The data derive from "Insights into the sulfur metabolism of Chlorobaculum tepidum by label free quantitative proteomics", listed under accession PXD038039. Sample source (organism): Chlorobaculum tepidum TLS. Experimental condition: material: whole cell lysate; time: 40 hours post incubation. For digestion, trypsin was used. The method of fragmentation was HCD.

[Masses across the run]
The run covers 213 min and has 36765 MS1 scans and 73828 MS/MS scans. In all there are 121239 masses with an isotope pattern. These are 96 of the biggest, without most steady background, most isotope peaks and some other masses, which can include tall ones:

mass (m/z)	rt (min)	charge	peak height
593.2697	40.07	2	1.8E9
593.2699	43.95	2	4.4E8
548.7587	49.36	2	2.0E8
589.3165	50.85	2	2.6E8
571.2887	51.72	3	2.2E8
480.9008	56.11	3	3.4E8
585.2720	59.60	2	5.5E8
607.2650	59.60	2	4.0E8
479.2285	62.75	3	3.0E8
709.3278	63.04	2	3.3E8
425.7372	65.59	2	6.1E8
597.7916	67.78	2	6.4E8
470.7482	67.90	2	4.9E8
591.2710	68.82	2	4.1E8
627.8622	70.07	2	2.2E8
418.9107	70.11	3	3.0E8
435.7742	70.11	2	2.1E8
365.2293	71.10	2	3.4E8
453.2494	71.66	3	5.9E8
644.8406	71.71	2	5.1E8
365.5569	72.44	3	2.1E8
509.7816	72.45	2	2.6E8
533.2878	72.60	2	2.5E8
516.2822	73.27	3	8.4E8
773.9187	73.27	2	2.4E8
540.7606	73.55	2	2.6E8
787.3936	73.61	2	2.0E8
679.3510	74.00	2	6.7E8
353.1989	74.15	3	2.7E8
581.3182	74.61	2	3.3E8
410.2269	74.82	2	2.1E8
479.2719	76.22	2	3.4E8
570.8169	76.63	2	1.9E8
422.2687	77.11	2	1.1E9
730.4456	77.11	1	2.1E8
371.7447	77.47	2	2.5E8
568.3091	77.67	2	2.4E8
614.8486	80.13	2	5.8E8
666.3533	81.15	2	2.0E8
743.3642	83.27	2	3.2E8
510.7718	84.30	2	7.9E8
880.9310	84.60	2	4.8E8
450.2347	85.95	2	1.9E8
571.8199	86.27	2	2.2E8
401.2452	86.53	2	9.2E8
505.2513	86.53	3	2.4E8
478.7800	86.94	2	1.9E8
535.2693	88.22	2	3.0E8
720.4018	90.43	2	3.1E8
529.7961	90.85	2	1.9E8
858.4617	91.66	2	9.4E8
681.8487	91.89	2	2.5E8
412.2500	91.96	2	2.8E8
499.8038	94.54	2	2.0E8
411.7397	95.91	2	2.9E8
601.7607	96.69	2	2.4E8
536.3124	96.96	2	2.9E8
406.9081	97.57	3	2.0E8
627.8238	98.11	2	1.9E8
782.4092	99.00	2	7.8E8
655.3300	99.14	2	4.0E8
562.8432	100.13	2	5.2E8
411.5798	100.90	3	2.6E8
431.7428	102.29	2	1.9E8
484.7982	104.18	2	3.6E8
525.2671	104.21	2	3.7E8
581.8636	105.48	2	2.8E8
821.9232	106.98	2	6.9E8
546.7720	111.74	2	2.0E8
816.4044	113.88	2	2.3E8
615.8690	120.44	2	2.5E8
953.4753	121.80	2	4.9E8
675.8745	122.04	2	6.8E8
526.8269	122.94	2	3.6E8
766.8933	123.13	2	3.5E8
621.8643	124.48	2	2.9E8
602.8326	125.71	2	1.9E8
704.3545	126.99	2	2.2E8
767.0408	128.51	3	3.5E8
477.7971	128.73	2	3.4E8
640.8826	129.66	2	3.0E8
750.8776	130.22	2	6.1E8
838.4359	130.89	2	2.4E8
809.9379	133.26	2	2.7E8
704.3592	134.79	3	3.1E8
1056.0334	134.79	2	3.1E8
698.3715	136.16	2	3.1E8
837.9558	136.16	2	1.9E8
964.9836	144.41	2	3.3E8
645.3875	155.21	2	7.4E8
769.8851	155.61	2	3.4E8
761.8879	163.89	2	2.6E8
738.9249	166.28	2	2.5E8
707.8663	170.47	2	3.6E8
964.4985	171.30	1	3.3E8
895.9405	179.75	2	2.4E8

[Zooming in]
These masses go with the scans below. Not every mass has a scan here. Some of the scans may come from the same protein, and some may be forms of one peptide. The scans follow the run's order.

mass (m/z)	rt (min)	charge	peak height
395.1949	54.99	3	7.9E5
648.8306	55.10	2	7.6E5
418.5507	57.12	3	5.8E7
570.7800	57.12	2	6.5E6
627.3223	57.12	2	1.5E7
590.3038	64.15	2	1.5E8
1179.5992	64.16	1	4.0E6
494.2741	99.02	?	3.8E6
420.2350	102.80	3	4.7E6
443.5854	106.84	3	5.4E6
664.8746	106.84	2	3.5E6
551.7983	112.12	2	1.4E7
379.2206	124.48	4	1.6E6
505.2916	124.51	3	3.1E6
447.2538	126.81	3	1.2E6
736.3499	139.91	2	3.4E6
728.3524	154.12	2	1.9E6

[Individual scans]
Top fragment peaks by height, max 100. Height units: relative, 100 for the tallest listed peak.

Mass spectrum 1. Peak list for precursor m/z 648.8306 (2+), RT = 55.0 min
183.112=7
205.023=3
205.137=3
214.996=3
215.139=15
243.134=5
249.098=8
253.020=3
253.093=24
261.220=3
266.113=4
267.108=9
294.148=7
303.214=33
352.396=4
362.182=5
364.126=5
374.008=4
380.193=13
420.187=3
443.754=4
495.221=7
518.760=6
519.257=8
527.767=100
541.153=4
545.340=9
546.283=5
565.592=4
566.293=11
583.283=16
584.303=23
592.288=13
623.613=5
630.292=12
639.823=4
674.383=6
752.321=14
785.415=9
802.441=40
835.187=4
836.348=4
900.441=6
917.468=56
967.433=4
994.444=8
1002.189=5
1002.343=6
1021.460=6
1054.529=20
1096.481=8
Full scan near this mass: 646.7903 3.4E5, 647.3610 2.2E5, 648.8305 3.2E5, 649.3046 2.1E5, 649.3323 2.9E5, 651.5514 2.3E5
First choice: LEHDQELEKR
Estimated probability: 99%
From: Ferrous iron transport protein B (feoB-1, Q8KBP3)
Peak identities: 527.77: y8^2 | 917.47: y7 | 802.44: y6 | 303.21: y2 | 253.09: int. HD | 1054.53: y8 | 583.28: y9-H2O^2 | 215.14: a2 | 752.32: b6 | 592.29: y9^2 | 380.19: b3 | 545.34: y4 | 267.11: int. EH | 785.42: y6-NH3 | 519.26: y8-NH3^2 | 249.10: int. EH-H2O | 994.44: b8 | 495.22: b4 | 674.38: y5 | 900.44: y7-NH3 | 518.76: y8-H2O^2 | 362.18: b3-H2O | 243.13: b2 | 639.82: parent-H2O^2

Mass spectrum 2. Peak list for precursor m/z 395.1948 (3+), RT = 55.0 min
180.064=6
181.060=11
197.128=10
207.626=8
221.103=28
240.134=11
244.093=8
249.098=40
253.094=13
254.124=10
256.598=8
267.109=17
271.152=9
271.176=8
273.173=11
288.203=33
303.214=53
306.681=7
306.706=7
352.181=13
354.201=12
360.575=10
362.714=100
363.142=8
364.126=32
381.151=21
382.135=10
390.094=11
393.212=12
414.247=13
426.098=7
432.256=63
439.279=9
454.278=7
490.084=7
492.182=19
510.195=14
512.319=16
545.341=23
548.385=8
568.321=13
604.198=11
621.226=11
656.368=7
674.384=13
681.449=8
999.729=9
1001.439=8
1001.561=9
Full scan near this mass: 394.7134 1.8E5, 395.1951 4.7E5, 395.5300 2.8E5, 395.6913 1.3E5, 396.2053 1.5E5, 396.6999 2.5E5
Against scan 1, the neutral mass is about 113.08 Da lighter. Recurring here: scan 1's y2, y4 and y5. Shifted by that mass: scan 1's b3 to 267.11 (b2 here), b4 to 382.14 (b3 here).
First choice: EHDQELEKR
Estimated probability: 99%
From: Ferrous iron transport protein B (feoB-1, Q8KBP3)
Peak identities: 432.26: y3 | 303.21: y2 | 249.10: b2-H2O | 364.13: b3-H2O | 545.34: y4 | 381.15: int. HDQ | 492.18: b4-H2O | 267.11: b2 | 510.20: b4 | 414.25: y3-H2O | 674.38: y5 | 253.09: int. HD | 352.18: y8^3 | 393.21: y6-NH3^2 | 273.17: y4^2 | 621.23: b5-H2O | 382.14: b3 | 207.63: y3-H2O^2 | 244.09: int. DQ | 656.37: y5-H2O

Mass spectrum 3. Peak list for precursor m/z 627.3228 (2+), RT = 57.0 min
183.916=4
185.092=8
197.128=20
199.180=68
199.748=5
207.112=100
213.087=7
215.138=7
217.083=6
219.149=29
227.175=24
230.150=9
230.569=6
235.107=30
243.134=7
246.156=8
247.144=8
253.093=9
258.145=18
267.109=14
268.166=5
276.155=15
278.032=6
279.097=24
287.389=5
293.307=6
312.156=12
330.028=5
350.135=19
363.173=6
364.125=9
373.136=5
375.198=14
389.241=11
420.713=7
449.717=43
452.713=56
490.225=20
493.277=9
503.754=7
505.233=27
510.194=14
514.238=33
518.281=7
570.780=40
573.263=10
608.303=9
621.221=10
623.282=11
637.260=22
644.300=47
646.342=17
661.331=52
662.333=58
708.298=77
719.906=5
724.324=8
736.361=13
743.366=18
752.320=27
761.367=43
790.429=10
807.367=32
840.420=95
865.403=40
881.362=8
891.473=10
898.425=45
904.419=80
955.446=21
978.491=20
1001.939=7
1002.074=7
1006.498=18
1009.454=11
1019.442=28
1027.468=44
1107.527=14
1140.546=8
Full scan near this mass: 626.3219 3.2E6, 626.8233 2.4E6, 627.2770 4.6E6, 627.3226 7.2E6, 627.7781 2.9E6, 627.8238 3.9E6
First choice: LLEHDQELEK
Estimated probability: 99%
From: Ferrous iron transport protein B (feoB-1, Q8KBP3)
Peak identities: 199.18: a2 | 898.43: y7 | 1027.47: y8 | 761.37: y6 | 449.72: y7^2 | 865.40: b7 | 570.78: y9^2 | 514.24: y8^2 | 505.23: y8-H2O^2 | 227.18: b2 | 978.49: b8 | 258.15: y2-H2O | 646.34: y5 | 276.16: y2 | 510.19: int. EHDQ | 1107.53: b9 | 736.36: b6 | 389.24: y3 | 1009.45: y8-H2O | 608.30: b5 | 493.28: b4 | 1140.55: y9 | 518.28: y4 | 373.14: int. DQE
Probably co-isolated: AYDPVAM(+15.99)DEAR, 2+, precursor 627.28. Ions: 235.11: b2 | 246.16: y2 | 350.14: b3 | 375.20: y3 | 490.23: y4 | 637.26: y5 | 708.30: y6 | 807.37: y7 | 904.42: y8 | 1019.44: y9

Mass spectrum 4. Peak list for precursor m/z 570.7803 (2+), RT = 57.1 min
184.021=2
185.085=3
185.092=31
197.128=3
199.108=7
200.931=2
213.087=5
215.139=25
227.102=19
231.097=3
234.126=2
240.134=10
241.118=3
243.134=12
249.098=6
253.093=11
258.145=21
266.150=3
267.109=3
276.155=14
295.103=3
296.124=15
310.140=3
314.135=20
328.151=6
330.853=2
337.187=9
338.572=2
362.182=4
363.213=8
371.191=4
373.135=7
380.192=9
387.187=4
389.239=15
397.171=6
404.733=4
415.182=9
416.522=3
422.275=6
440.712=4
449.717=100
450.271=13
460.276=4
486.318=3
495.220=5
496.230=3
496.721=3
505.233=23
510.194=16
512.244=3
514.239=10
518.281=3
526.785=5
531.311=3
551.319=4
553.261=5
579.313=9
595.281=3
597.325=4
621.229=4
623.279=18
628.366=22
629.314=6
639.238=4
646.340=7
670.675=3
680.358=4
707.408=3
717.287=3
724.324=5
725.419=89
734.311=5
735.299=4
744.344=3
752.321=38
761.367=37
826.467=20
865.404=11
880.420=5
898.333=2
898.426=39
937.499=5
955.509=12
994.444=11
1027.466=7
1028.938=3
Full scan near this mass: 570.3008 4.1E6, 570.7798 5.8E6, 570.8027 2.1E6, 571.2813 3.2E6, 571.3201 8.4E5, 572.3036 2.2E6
Against scan 3, this peptide measures about 113.09 Da lighter. The two peak together, so the shorter may have broken off the longer in the ion source. The peaks in common include scan 3's y3, y4, y5, y6, y7, y7^2, y8 and y8^2. Moved by the same mass: that scan's b4 to 380.19 (b3 here), b5 to 495.22 (b4 here), b6 to 623.28 (b5 here), b7 to 752.32 (b6 here), b8 to 865.40 (b7 here).
First choice: LEHDQELEK
Estimated probability: 99%
From: Ferrous iron transport protein B (feoB-1, Q8KBP3)
Peak identities: 449.72: y7^2 | 898.43: y7 | 752.32: b6 | 761.37: y6 | 215.14: a2 | 505.23: y8-H2O^2 | 258.15: y2-H2O | 623.28: b5 | 510.19: int. EHDQ | 389.24: y3 | 276.16: y2 | 243.13: b2 | 994.44: b8 | 865.40: b7 | 253.09: int. HD | 514.24: y8^2 | 380.19: b3 | 646.34: y5 | 373.14: int. DQE | 1027.47: y8 | 629.31: y5-NH3 | 249.10: int. EH-H2O | 880.42: y7-H2O | 724.32: a6 | 495.22: b4 | 734.31: b6-H2O | 440.71: y7-H2O^2 | 735.30: b6-NH3 | 371.19: int. QEL | 362.18: b3-H2O | 595.28: a5 | 518.28: y4 | 744.34: y6-NH3 | 267.11: int. EH

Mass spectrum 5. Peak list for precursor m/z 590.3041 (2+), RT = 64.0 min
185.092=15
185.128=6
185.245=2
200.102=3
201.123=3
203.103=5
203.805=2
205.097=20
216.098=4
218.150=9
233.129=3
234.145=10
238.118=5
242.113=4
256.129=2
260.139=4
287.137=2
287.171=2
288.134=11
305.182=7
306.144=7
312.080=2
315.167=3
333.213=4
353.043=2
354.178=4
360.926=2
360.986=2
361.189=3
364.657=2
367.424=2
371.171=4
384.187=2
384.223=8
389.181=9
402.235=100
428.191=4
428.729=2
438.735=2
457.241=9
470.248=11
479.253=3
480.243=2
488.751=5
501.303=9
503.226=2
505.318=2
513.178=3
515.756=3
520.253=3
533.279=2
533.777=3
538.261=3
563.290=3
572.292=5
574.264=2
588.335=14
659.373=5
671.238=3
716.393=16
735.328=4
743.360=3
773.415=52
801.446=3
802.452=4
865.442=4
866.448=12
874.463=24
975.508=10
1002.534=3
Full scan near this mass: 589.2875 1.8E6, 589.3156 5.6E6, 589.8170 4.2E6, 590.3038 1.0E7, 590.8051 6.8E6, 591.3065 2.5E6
First choice: GFTTGGASVPSAK
Estimated probability: 99%
From: Ferrous iron transport protein B (feoB-1, Q8KBP3)
Peak identities: 402.24: y4 | 773.42: y9 | 874.46: y10 | 205.10: b2 | 716.39: y8 | 185.09: int. PS | 588.34: y6 | 288.13: b3-H2O | 975.51: y11 | 501.30: y5 | 389.18: b4-H2O | 218.15: y2 | 384.22: y4-H2O | 306.14: b3 | 305.18: y3 | 203.10: int. TT | 659.37: y7 | 238.12: int. PSA-H2O | 216.10: int. TGG | 315.17: int. GASV | 201.12: y2-NH3 | 479.25: y11-H2O^2 | 256.13: int. PSA | 503.23: b6-H2O | 428.73: y10-H2O^2 | 574.26: b7-H2O | 287.17: y3-H2O | 287.14: int. TGGA

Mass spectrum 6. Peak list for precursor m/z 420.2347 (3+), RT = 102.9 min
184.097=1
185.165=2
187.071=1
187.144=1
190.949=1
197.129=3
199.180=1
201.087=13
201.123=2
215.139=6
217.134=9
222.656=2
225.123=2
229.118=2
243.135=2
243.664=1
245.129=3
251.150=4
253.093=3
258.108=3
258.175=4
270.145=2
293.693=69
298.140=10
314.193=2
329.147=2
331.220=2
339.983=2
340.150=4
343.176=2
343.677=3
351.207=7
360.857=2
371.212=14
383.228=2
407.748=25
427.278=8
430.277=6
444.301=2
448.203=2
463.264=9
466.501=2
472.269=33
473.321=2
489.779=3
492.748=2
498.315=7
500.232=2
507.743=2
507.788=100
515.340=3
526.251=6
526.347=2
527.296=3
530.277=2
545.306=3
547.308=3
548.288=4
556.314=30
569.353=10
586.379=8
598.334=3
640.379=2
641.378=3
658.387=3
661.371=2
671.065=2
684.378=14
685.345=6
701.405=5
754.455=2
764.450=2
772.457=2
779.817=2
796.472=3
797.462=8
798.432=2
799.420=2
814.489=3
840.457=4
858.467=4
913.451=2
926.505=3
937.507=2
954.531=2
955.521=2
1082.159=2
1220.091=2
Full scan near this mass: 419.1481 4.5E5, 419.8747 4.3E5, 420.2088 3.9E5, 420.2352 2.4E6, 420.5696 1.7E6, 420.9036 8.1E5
First choice: FPAELDAAIRR
Estimated probability: 99%
From: Ferrous iron transport protein B (feoB-1, Q8KBP3)
Peak identities: 507.79: y9^2 | 293.69: y5^2 | 472.27: y8^2 | 556.31: y10^2 | 407.75: y7^2 | 684.38: y6-NH3 | 371.21: y10^3 | 201.09: int. AE | 569.35: y5-NH3 | 298.14: int. PAE | 217.13: a2 | 463.26: y8-H2O^2 | 797.46: y7-NH3 | 427.28: y3-NH3 | 586.38: y5 | 351.21: y6^2 | 498.32: y4-NH3 | 215.14: int. EL-CO | 526.25: int. PAELD | 701.41: y6 | 258.18: y4^2 | 258.11: int. DAA | 245.13: b2 | 547.31: y10-H2O^2 | 814.49: y7 | 796.47: y7-H2O | 515.34: y4 | 926.51: y8-NH3 | 444.30: y3 | 201.12: int. LD-CO | 314.19: y2-NH3 | 225.12: int. EL-H2O | 331.22: y2 | 243.14: int. EL | 222.66: y3^2 | 229.12: int. LD | 187.07: int. DA
Probably co-isolated: MAAADLHELMR, 3+, precursor 419.87. Ions: 548.29: y4 | 685.35: y5 | 798.43: y6 | 913.45: y7

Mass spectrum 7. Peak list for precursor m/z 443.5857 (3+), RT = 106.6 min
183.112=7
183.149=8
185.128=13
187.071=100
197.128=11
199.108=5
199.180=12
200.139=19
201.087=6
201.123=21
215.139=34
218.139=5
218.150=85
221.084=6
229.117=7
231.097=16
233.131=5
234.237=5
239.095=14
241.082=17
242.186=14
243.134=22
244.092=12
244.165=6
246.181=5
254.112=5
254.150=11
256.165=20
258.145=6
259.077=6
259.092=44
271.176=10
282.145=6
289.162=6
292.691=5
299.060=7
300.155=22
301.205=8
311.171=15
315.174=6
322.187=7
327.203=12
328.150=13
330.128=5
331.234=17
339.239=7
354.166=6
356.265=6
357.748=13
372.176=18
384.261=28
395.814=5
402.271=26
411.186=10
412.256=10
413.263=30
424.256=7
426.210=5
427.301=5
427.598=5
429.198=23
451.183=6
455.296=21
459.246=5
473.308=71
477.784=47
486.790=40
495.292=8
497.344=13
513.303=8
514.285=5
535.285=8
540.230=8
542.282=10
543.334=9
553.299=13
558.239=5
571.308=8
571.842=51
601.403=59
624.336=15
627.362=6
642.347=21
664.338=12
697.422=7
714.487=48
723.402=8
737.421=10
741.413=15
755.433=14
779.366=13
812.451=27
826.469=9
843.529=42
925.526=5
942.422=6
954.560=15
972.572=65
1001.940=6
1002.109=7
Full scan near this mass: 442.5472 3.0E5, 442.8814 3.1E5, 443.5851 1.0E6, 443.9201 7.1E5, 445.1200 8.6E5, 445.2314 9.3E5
First choice: GEGIEELKAAIAK
Estimated probability: 99%
From: Ferrous iron transport protein B (feoB-1, Q8KBP3)
Peak identities: 187.07: b2 | 218.15: y2 | 473.31: y5 | 972.57: y9 | 601.40: y6 | 571.84: y11^2 | 714.49: y7 | 477.78: y9-H2O^2 | 259.09: int. EE | 843.53: y8 | 486.79: y9^2 | 215.14: int. IE-CO | 413.26: y8-H2O^2 | 384.26: y4-H2O | 402.27: y4 | 429.20: int. EGIE | 243.13: int. IE | 300.16: int. EGI | 201.12: y2-NH3 | 256.17: int. AAI | 200.14: y2-H2O | 372.18: int. IEE | 241.08: int. EE-H2O | 331.23: y3 | 231.10: int. EE-CO | 954.56: y9-H2O | 242.19: int. LK | 185.13: int. AI | 357.75: y7^2 | 244.09: b3 | 327.20: int. AAIA | 271.18: int. KAA | 543.33: y10^2 | 301.21: y6^2 | 282.15: int. EGI-H2O | 354.17: int. IEE-H2O | 627.36: y12-H2O^2 | 292.69: y6-NH3^2

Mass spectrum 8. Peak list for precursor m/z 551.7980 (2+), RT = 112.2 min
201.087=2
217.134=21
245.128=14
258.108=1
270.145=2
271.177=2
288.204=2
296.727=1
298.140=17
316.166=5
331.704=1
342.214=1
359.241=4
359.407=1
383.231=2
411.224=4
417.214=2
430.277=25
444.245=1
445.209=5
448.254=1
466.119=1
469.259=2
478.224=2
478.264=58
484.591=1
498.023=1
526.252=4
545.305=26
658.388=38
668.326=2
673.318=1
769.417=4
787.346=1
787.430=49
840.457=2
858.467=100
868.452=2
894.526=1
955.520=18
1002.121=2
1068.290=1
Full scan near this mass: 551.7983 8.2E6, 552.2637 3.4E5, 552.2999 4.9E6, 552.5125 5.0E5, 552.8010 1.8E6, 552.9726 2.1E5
Relative to scan 6, this peptide measures about 156.10 Da lighter. The peaks in common include that scan's b2. Moved by the same mass: that scan's y3 to 288.20 (y2 here), y4 to 359.24 (y3 here), y5 to 430.28 (y4 here), y6 to 545.31 (y5 here), y7 to 658.39 (y6 here).
First choice: FPAELDAAIR
Estimated probability: 99%
From: Ferrous iron transport protein B (feoB-1, Q8KBP3)
Peak identities: 858.47: y8 | 478.26: y9^2 | 787.43: y7 | 658.39: y6 | 545.31: y5 | 430.28: y4 | 217.13: a2 | 955.52: y9 | 298.14: int. PAE | 245.13: b2 | 316.17: b3 | 445.21: b4 | 526.25: int. PAELD | 411.22: int. PAEL | 769.42: y7-H2O | 359.24: y3 | 469.26: y9-H2O^2 | 417.21: a4 | 288.20: y2 | 201.09: int. AE | 840.46: y8-H2O | 271.18: y2-NH3 | 258.11: int. DAA | 342.21: y3-NH3 | 673.32: b6

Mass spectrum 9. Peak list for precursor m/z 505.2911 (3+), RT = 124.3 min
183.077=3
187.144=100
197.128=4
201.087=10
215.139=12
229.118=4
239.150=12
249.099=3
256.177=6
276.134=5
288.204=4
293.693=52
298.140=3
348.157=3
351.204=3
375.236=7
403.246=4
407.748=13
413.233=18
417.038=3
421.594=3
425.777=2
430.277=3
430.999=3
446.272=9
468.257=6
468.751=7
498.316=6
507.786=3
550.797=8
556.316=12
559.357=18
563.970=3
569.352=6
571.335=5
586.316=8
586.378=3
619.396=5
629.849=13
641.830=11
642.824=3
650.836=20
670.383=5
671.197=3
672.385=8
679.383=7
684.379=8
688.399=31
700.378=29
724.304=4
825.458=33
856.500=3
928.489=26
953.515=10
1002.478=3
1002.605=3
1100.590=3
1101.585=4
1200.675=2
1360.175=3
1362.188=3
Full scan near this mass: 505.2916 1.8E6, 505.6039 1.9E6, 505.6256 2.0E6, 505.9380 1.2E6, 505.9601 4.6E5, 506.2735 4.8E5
Compared with scan 6, the neutral mass is about 255.17 Da heavier. The peaks in common include that scan's y5, y5^2, y6^2, y7^2, y9^2 and y10^2.
First choice: VRFPAELDAAIRR
Estimated probability: 99%
From: Ferrous iron transport protein B (feoB-1, Q8KBP3)
Peak identities: 293.69: y5^2 | 700.38: b6 | 928.49: b8 | 629.85: y11^2 | 407.75: y7^2 | 556.32: y10^2 | 239.15: b2-NH3 | 684.38: y6-NH3 | 672.39: a6 | 498.32: y4-NH3 | 256.18: b2 | 569.35: y5-NH3 | 571.34: b5 | 670.38: b12^2 | 403.25: b3 | 507.79: y9^2 | 586.38: y5 | 351.20: y6^2 | 298.14: int. PAE
Probably co-isolated: TIEAFQHELASIR, 3+, precursor 505.60. Ions: 215.14: b2 | 288.20: y2 | 375.24: y3 | 446.27: y4 | 559.36: y5 | 688.40: y6 | 825.46: y7 | 953.52: y8 | 1100.59: y9

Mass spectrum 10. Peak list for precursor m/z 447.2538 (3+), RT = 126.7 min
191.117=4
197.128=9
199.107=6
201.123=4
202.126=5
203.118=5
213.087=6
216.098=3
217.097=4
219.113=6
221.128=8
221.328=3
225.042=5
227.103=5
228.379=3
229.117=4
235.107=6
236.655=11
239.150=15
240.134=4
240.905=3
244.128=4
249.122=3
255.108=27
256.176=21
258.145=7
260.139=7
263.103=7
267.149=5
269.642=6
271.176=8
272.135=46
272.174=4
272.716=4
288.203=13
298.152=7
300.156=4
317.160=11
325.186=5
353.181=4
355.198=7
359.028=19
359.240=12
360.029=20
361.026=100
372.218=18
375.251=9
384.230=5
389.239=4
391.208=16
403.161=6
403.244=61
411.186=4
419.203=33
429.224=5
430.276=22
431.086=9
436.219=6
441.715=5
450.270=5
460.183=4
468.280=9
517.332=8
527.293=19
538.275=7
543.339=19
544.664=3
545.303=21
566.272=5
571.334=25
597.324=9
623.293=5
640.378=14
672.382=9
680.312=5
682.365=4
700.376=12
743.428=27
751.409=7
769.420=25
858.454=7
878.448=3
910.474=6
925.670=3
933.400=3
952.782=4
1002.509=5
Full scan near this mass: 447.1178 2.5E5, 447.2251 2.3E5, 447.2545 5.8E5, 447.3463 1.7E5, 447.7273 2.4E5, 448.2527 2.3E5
Relative to scan 9, this peptide measures about 174.11 Da lighter. Shared peaks include that scan's b2, b3, b5 and b6.
First choice: VRFPAELD(-18.01)AAIR
Estimated probability: 80%
Runners-up: another sequence or form 20%
From: Ferrous iron transport protein B (feoB-1, Q8KBP3), if the peptide is right
Peak identities: 403.24: b3 | 571.33: b5 | 769.42: y7 | 430.28: y4 | 256.18: b2 | 527.29: y5 | 543.34: a5 | 239.15: b2-NH3 | 640.38: y6 | 288.20: y2 | 359.24: y3 | 700.38: b6 | 672.38: a6 | 375.25: a3 | 271.18: y2-NH3 | 751.41: y7-H2O | 910.47: b8 | 202.13: b3^2 | 682.37: b6-H2O | 353.18: int. LD(-18.01)AA | 411.19: int. AELD(-18.01)

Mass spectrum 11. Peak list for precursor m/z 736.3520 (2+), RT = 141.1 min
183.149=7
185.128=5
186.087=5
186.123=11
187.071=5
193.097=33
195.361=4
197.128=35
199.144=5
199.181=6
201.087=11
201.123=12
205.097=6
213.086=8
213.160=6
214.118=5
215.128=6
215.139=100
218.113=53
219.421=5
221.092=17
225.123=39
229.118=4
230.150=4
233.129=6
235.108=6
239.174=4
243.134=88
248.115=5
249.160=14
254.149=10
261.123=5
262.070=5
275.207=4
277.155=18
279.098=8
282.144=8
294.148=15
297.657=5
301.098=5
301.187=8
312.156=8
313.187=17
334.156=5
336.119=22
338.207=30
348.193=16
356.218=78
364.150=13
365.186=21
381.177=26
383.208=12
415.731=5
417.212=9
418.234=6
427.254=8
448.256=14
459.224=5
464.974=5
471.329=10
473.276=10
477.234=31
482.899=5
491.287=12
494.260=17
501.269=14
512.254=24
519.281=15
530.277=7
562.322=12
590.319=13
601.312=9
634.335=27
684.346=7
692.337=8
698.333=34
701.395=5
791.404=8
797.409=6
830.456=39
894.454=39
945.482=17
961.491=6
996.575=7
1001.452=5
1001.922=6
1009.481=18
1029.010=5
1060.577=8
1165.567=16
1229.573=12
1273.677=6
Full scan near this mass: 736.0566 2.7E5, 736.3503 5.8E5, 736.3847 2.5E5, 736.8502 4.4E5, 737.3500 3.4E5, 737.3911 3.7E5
First choice: ELGYDPVWFAM(+15.99)K
Estimated probability: 99%
From: Ferrous iron transport protein B (feoB-1, Q8KBP3)
Peak identities: 215.14: a2 | 243.13: b2 | 830.46: y7-CH4SO | 894.45: y7 | 225.12: b2-H2O | 698.33: y5 | 634.34: y5-CH4SO | 512.25: y4 | 336.12: int. GYD | 365.19: y3 | 1009.48: y8 | 945.48: y8-CH4SO | 1165.57: y10-CH4SO | 294.15: y2 | 448.26: y4-CH4SO | 1229.57: y10 | 383.21: int. PVW | 601.31: int. PVWFA | 301.19: y3-CH4SO | 282.14: b3-H2O | 312.16: int. DPV | 530.28: int. PVWF | 797.41: y6 | 230.15: y2-CH4SO

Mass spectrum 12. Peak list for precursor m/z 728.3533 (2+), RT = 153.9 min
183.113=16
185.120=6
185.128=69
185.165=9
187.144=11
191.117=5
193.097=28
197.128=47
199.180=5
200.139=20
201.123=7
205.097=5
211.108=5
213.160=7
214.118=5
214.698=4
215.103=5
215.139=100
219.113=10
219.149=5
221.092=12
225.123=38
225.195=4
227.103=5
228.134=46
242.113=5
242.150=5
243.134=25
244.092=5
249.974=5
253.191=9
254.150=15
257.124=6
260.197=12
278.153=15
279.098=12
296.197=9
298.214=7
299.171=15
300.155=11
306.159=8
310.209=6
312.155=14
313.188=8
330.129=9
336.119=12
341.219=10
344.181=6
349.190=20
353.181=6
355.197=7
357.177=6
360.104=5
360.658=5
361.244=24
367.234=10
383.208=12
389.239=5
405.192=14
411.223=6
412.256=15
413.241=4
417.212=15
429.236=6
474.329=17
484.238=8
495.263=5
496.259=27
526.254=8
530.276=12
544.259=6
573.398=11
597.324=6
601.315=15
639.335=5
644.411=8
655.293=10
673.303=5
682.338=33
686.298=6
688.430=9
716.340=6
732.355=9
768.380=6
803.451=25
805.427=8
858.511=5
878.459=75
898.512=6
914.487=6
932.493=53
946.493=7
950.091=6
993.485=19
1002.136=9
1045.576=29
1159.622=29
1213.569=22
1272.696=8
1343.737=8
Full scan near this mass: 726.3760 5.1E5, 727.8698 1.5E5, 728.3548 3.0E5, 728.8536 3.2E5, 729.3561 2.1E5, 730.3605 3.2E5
Relative to scan 11, the neutral mass is about 16.00 Da lighter. Shared peaks include that scan's b2. Moved by the same mass: that scan's y2 to 278.15, y3 to 349.19, y4 to 496.26, y5 to 682.34, y7 to 878.46.
First choice: ELGYDPVWFAMK
Estimated probability: 99%
From: Ferrous iron transport protein B (feoB-1, Q8KBP3)
Peak identities: 215.14: a2 | 878.46: y7 | 225.12: b2-H2O | 682.34: y5 | 496.26: y4 | 243.13: b2 | 1213.57: y10 | 349.19: y3 | 993.49: y8 | 601.32: int. PVWFA | 278.15: y2 | 312.16: int. DPV | 405.19: int. WFA | 336.12: int. GYD | 530.28: int. PVWF | 383.21: int. PVW | 300.16: b3 | 732.36: int. PVWFAM

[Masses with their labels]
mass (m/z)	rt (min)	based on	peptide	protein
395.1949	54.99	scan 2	EHDQELEKR	feoB-1
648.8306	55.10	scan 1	LEHDQELEKR	feoB-1
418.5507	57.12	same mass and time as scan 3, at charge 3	LLEHDQELEK	feoB-1
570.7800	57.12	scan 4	LEHDQELEK	feoB-1
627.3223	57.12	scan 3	LLEHDQELEK	feoB-1
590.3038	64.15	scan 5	GFTTGGASVPSAK	feoB-1
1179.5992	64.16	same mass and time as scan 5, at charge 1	GFTTGGASVPSAK	feoB-1
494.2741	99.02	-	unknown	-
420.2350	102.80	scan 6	FPAELDAAIRR	feoB-1
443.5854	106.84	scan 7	GEGIEELKAAIAK	feoB-1
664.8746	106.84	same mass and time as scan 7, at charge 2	GEGIEELKAAIAK	feoB-1
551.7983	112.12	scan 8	FPAELDAAIR	feoB-1
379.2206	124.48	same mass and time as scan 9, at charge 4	VRFPAELDAAIRR	feoB-1
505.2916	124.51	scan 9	VRFPAELDAAIRR	feoB-1
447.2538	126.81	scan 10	VRFPAELD(-18.01)AAIR (uncertain)	feoB-1, if the peptide is right
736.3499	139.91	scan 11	ELGYDPVWFAM(+15.99)K	feoB-1
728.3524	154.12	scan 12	ELGYDPVWFAMK	feoB-1

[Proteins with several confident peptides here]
- Scans 1, 2, 3, 4, 5, 6, 7, 8, 9, 11 and 12: 10 peptides of Ferrous iron transport protein B (feoB-1, Q8KBP3). These scans cover residues 166-204 and 215-237 of its 791 residues. Scan 10 may belong here too.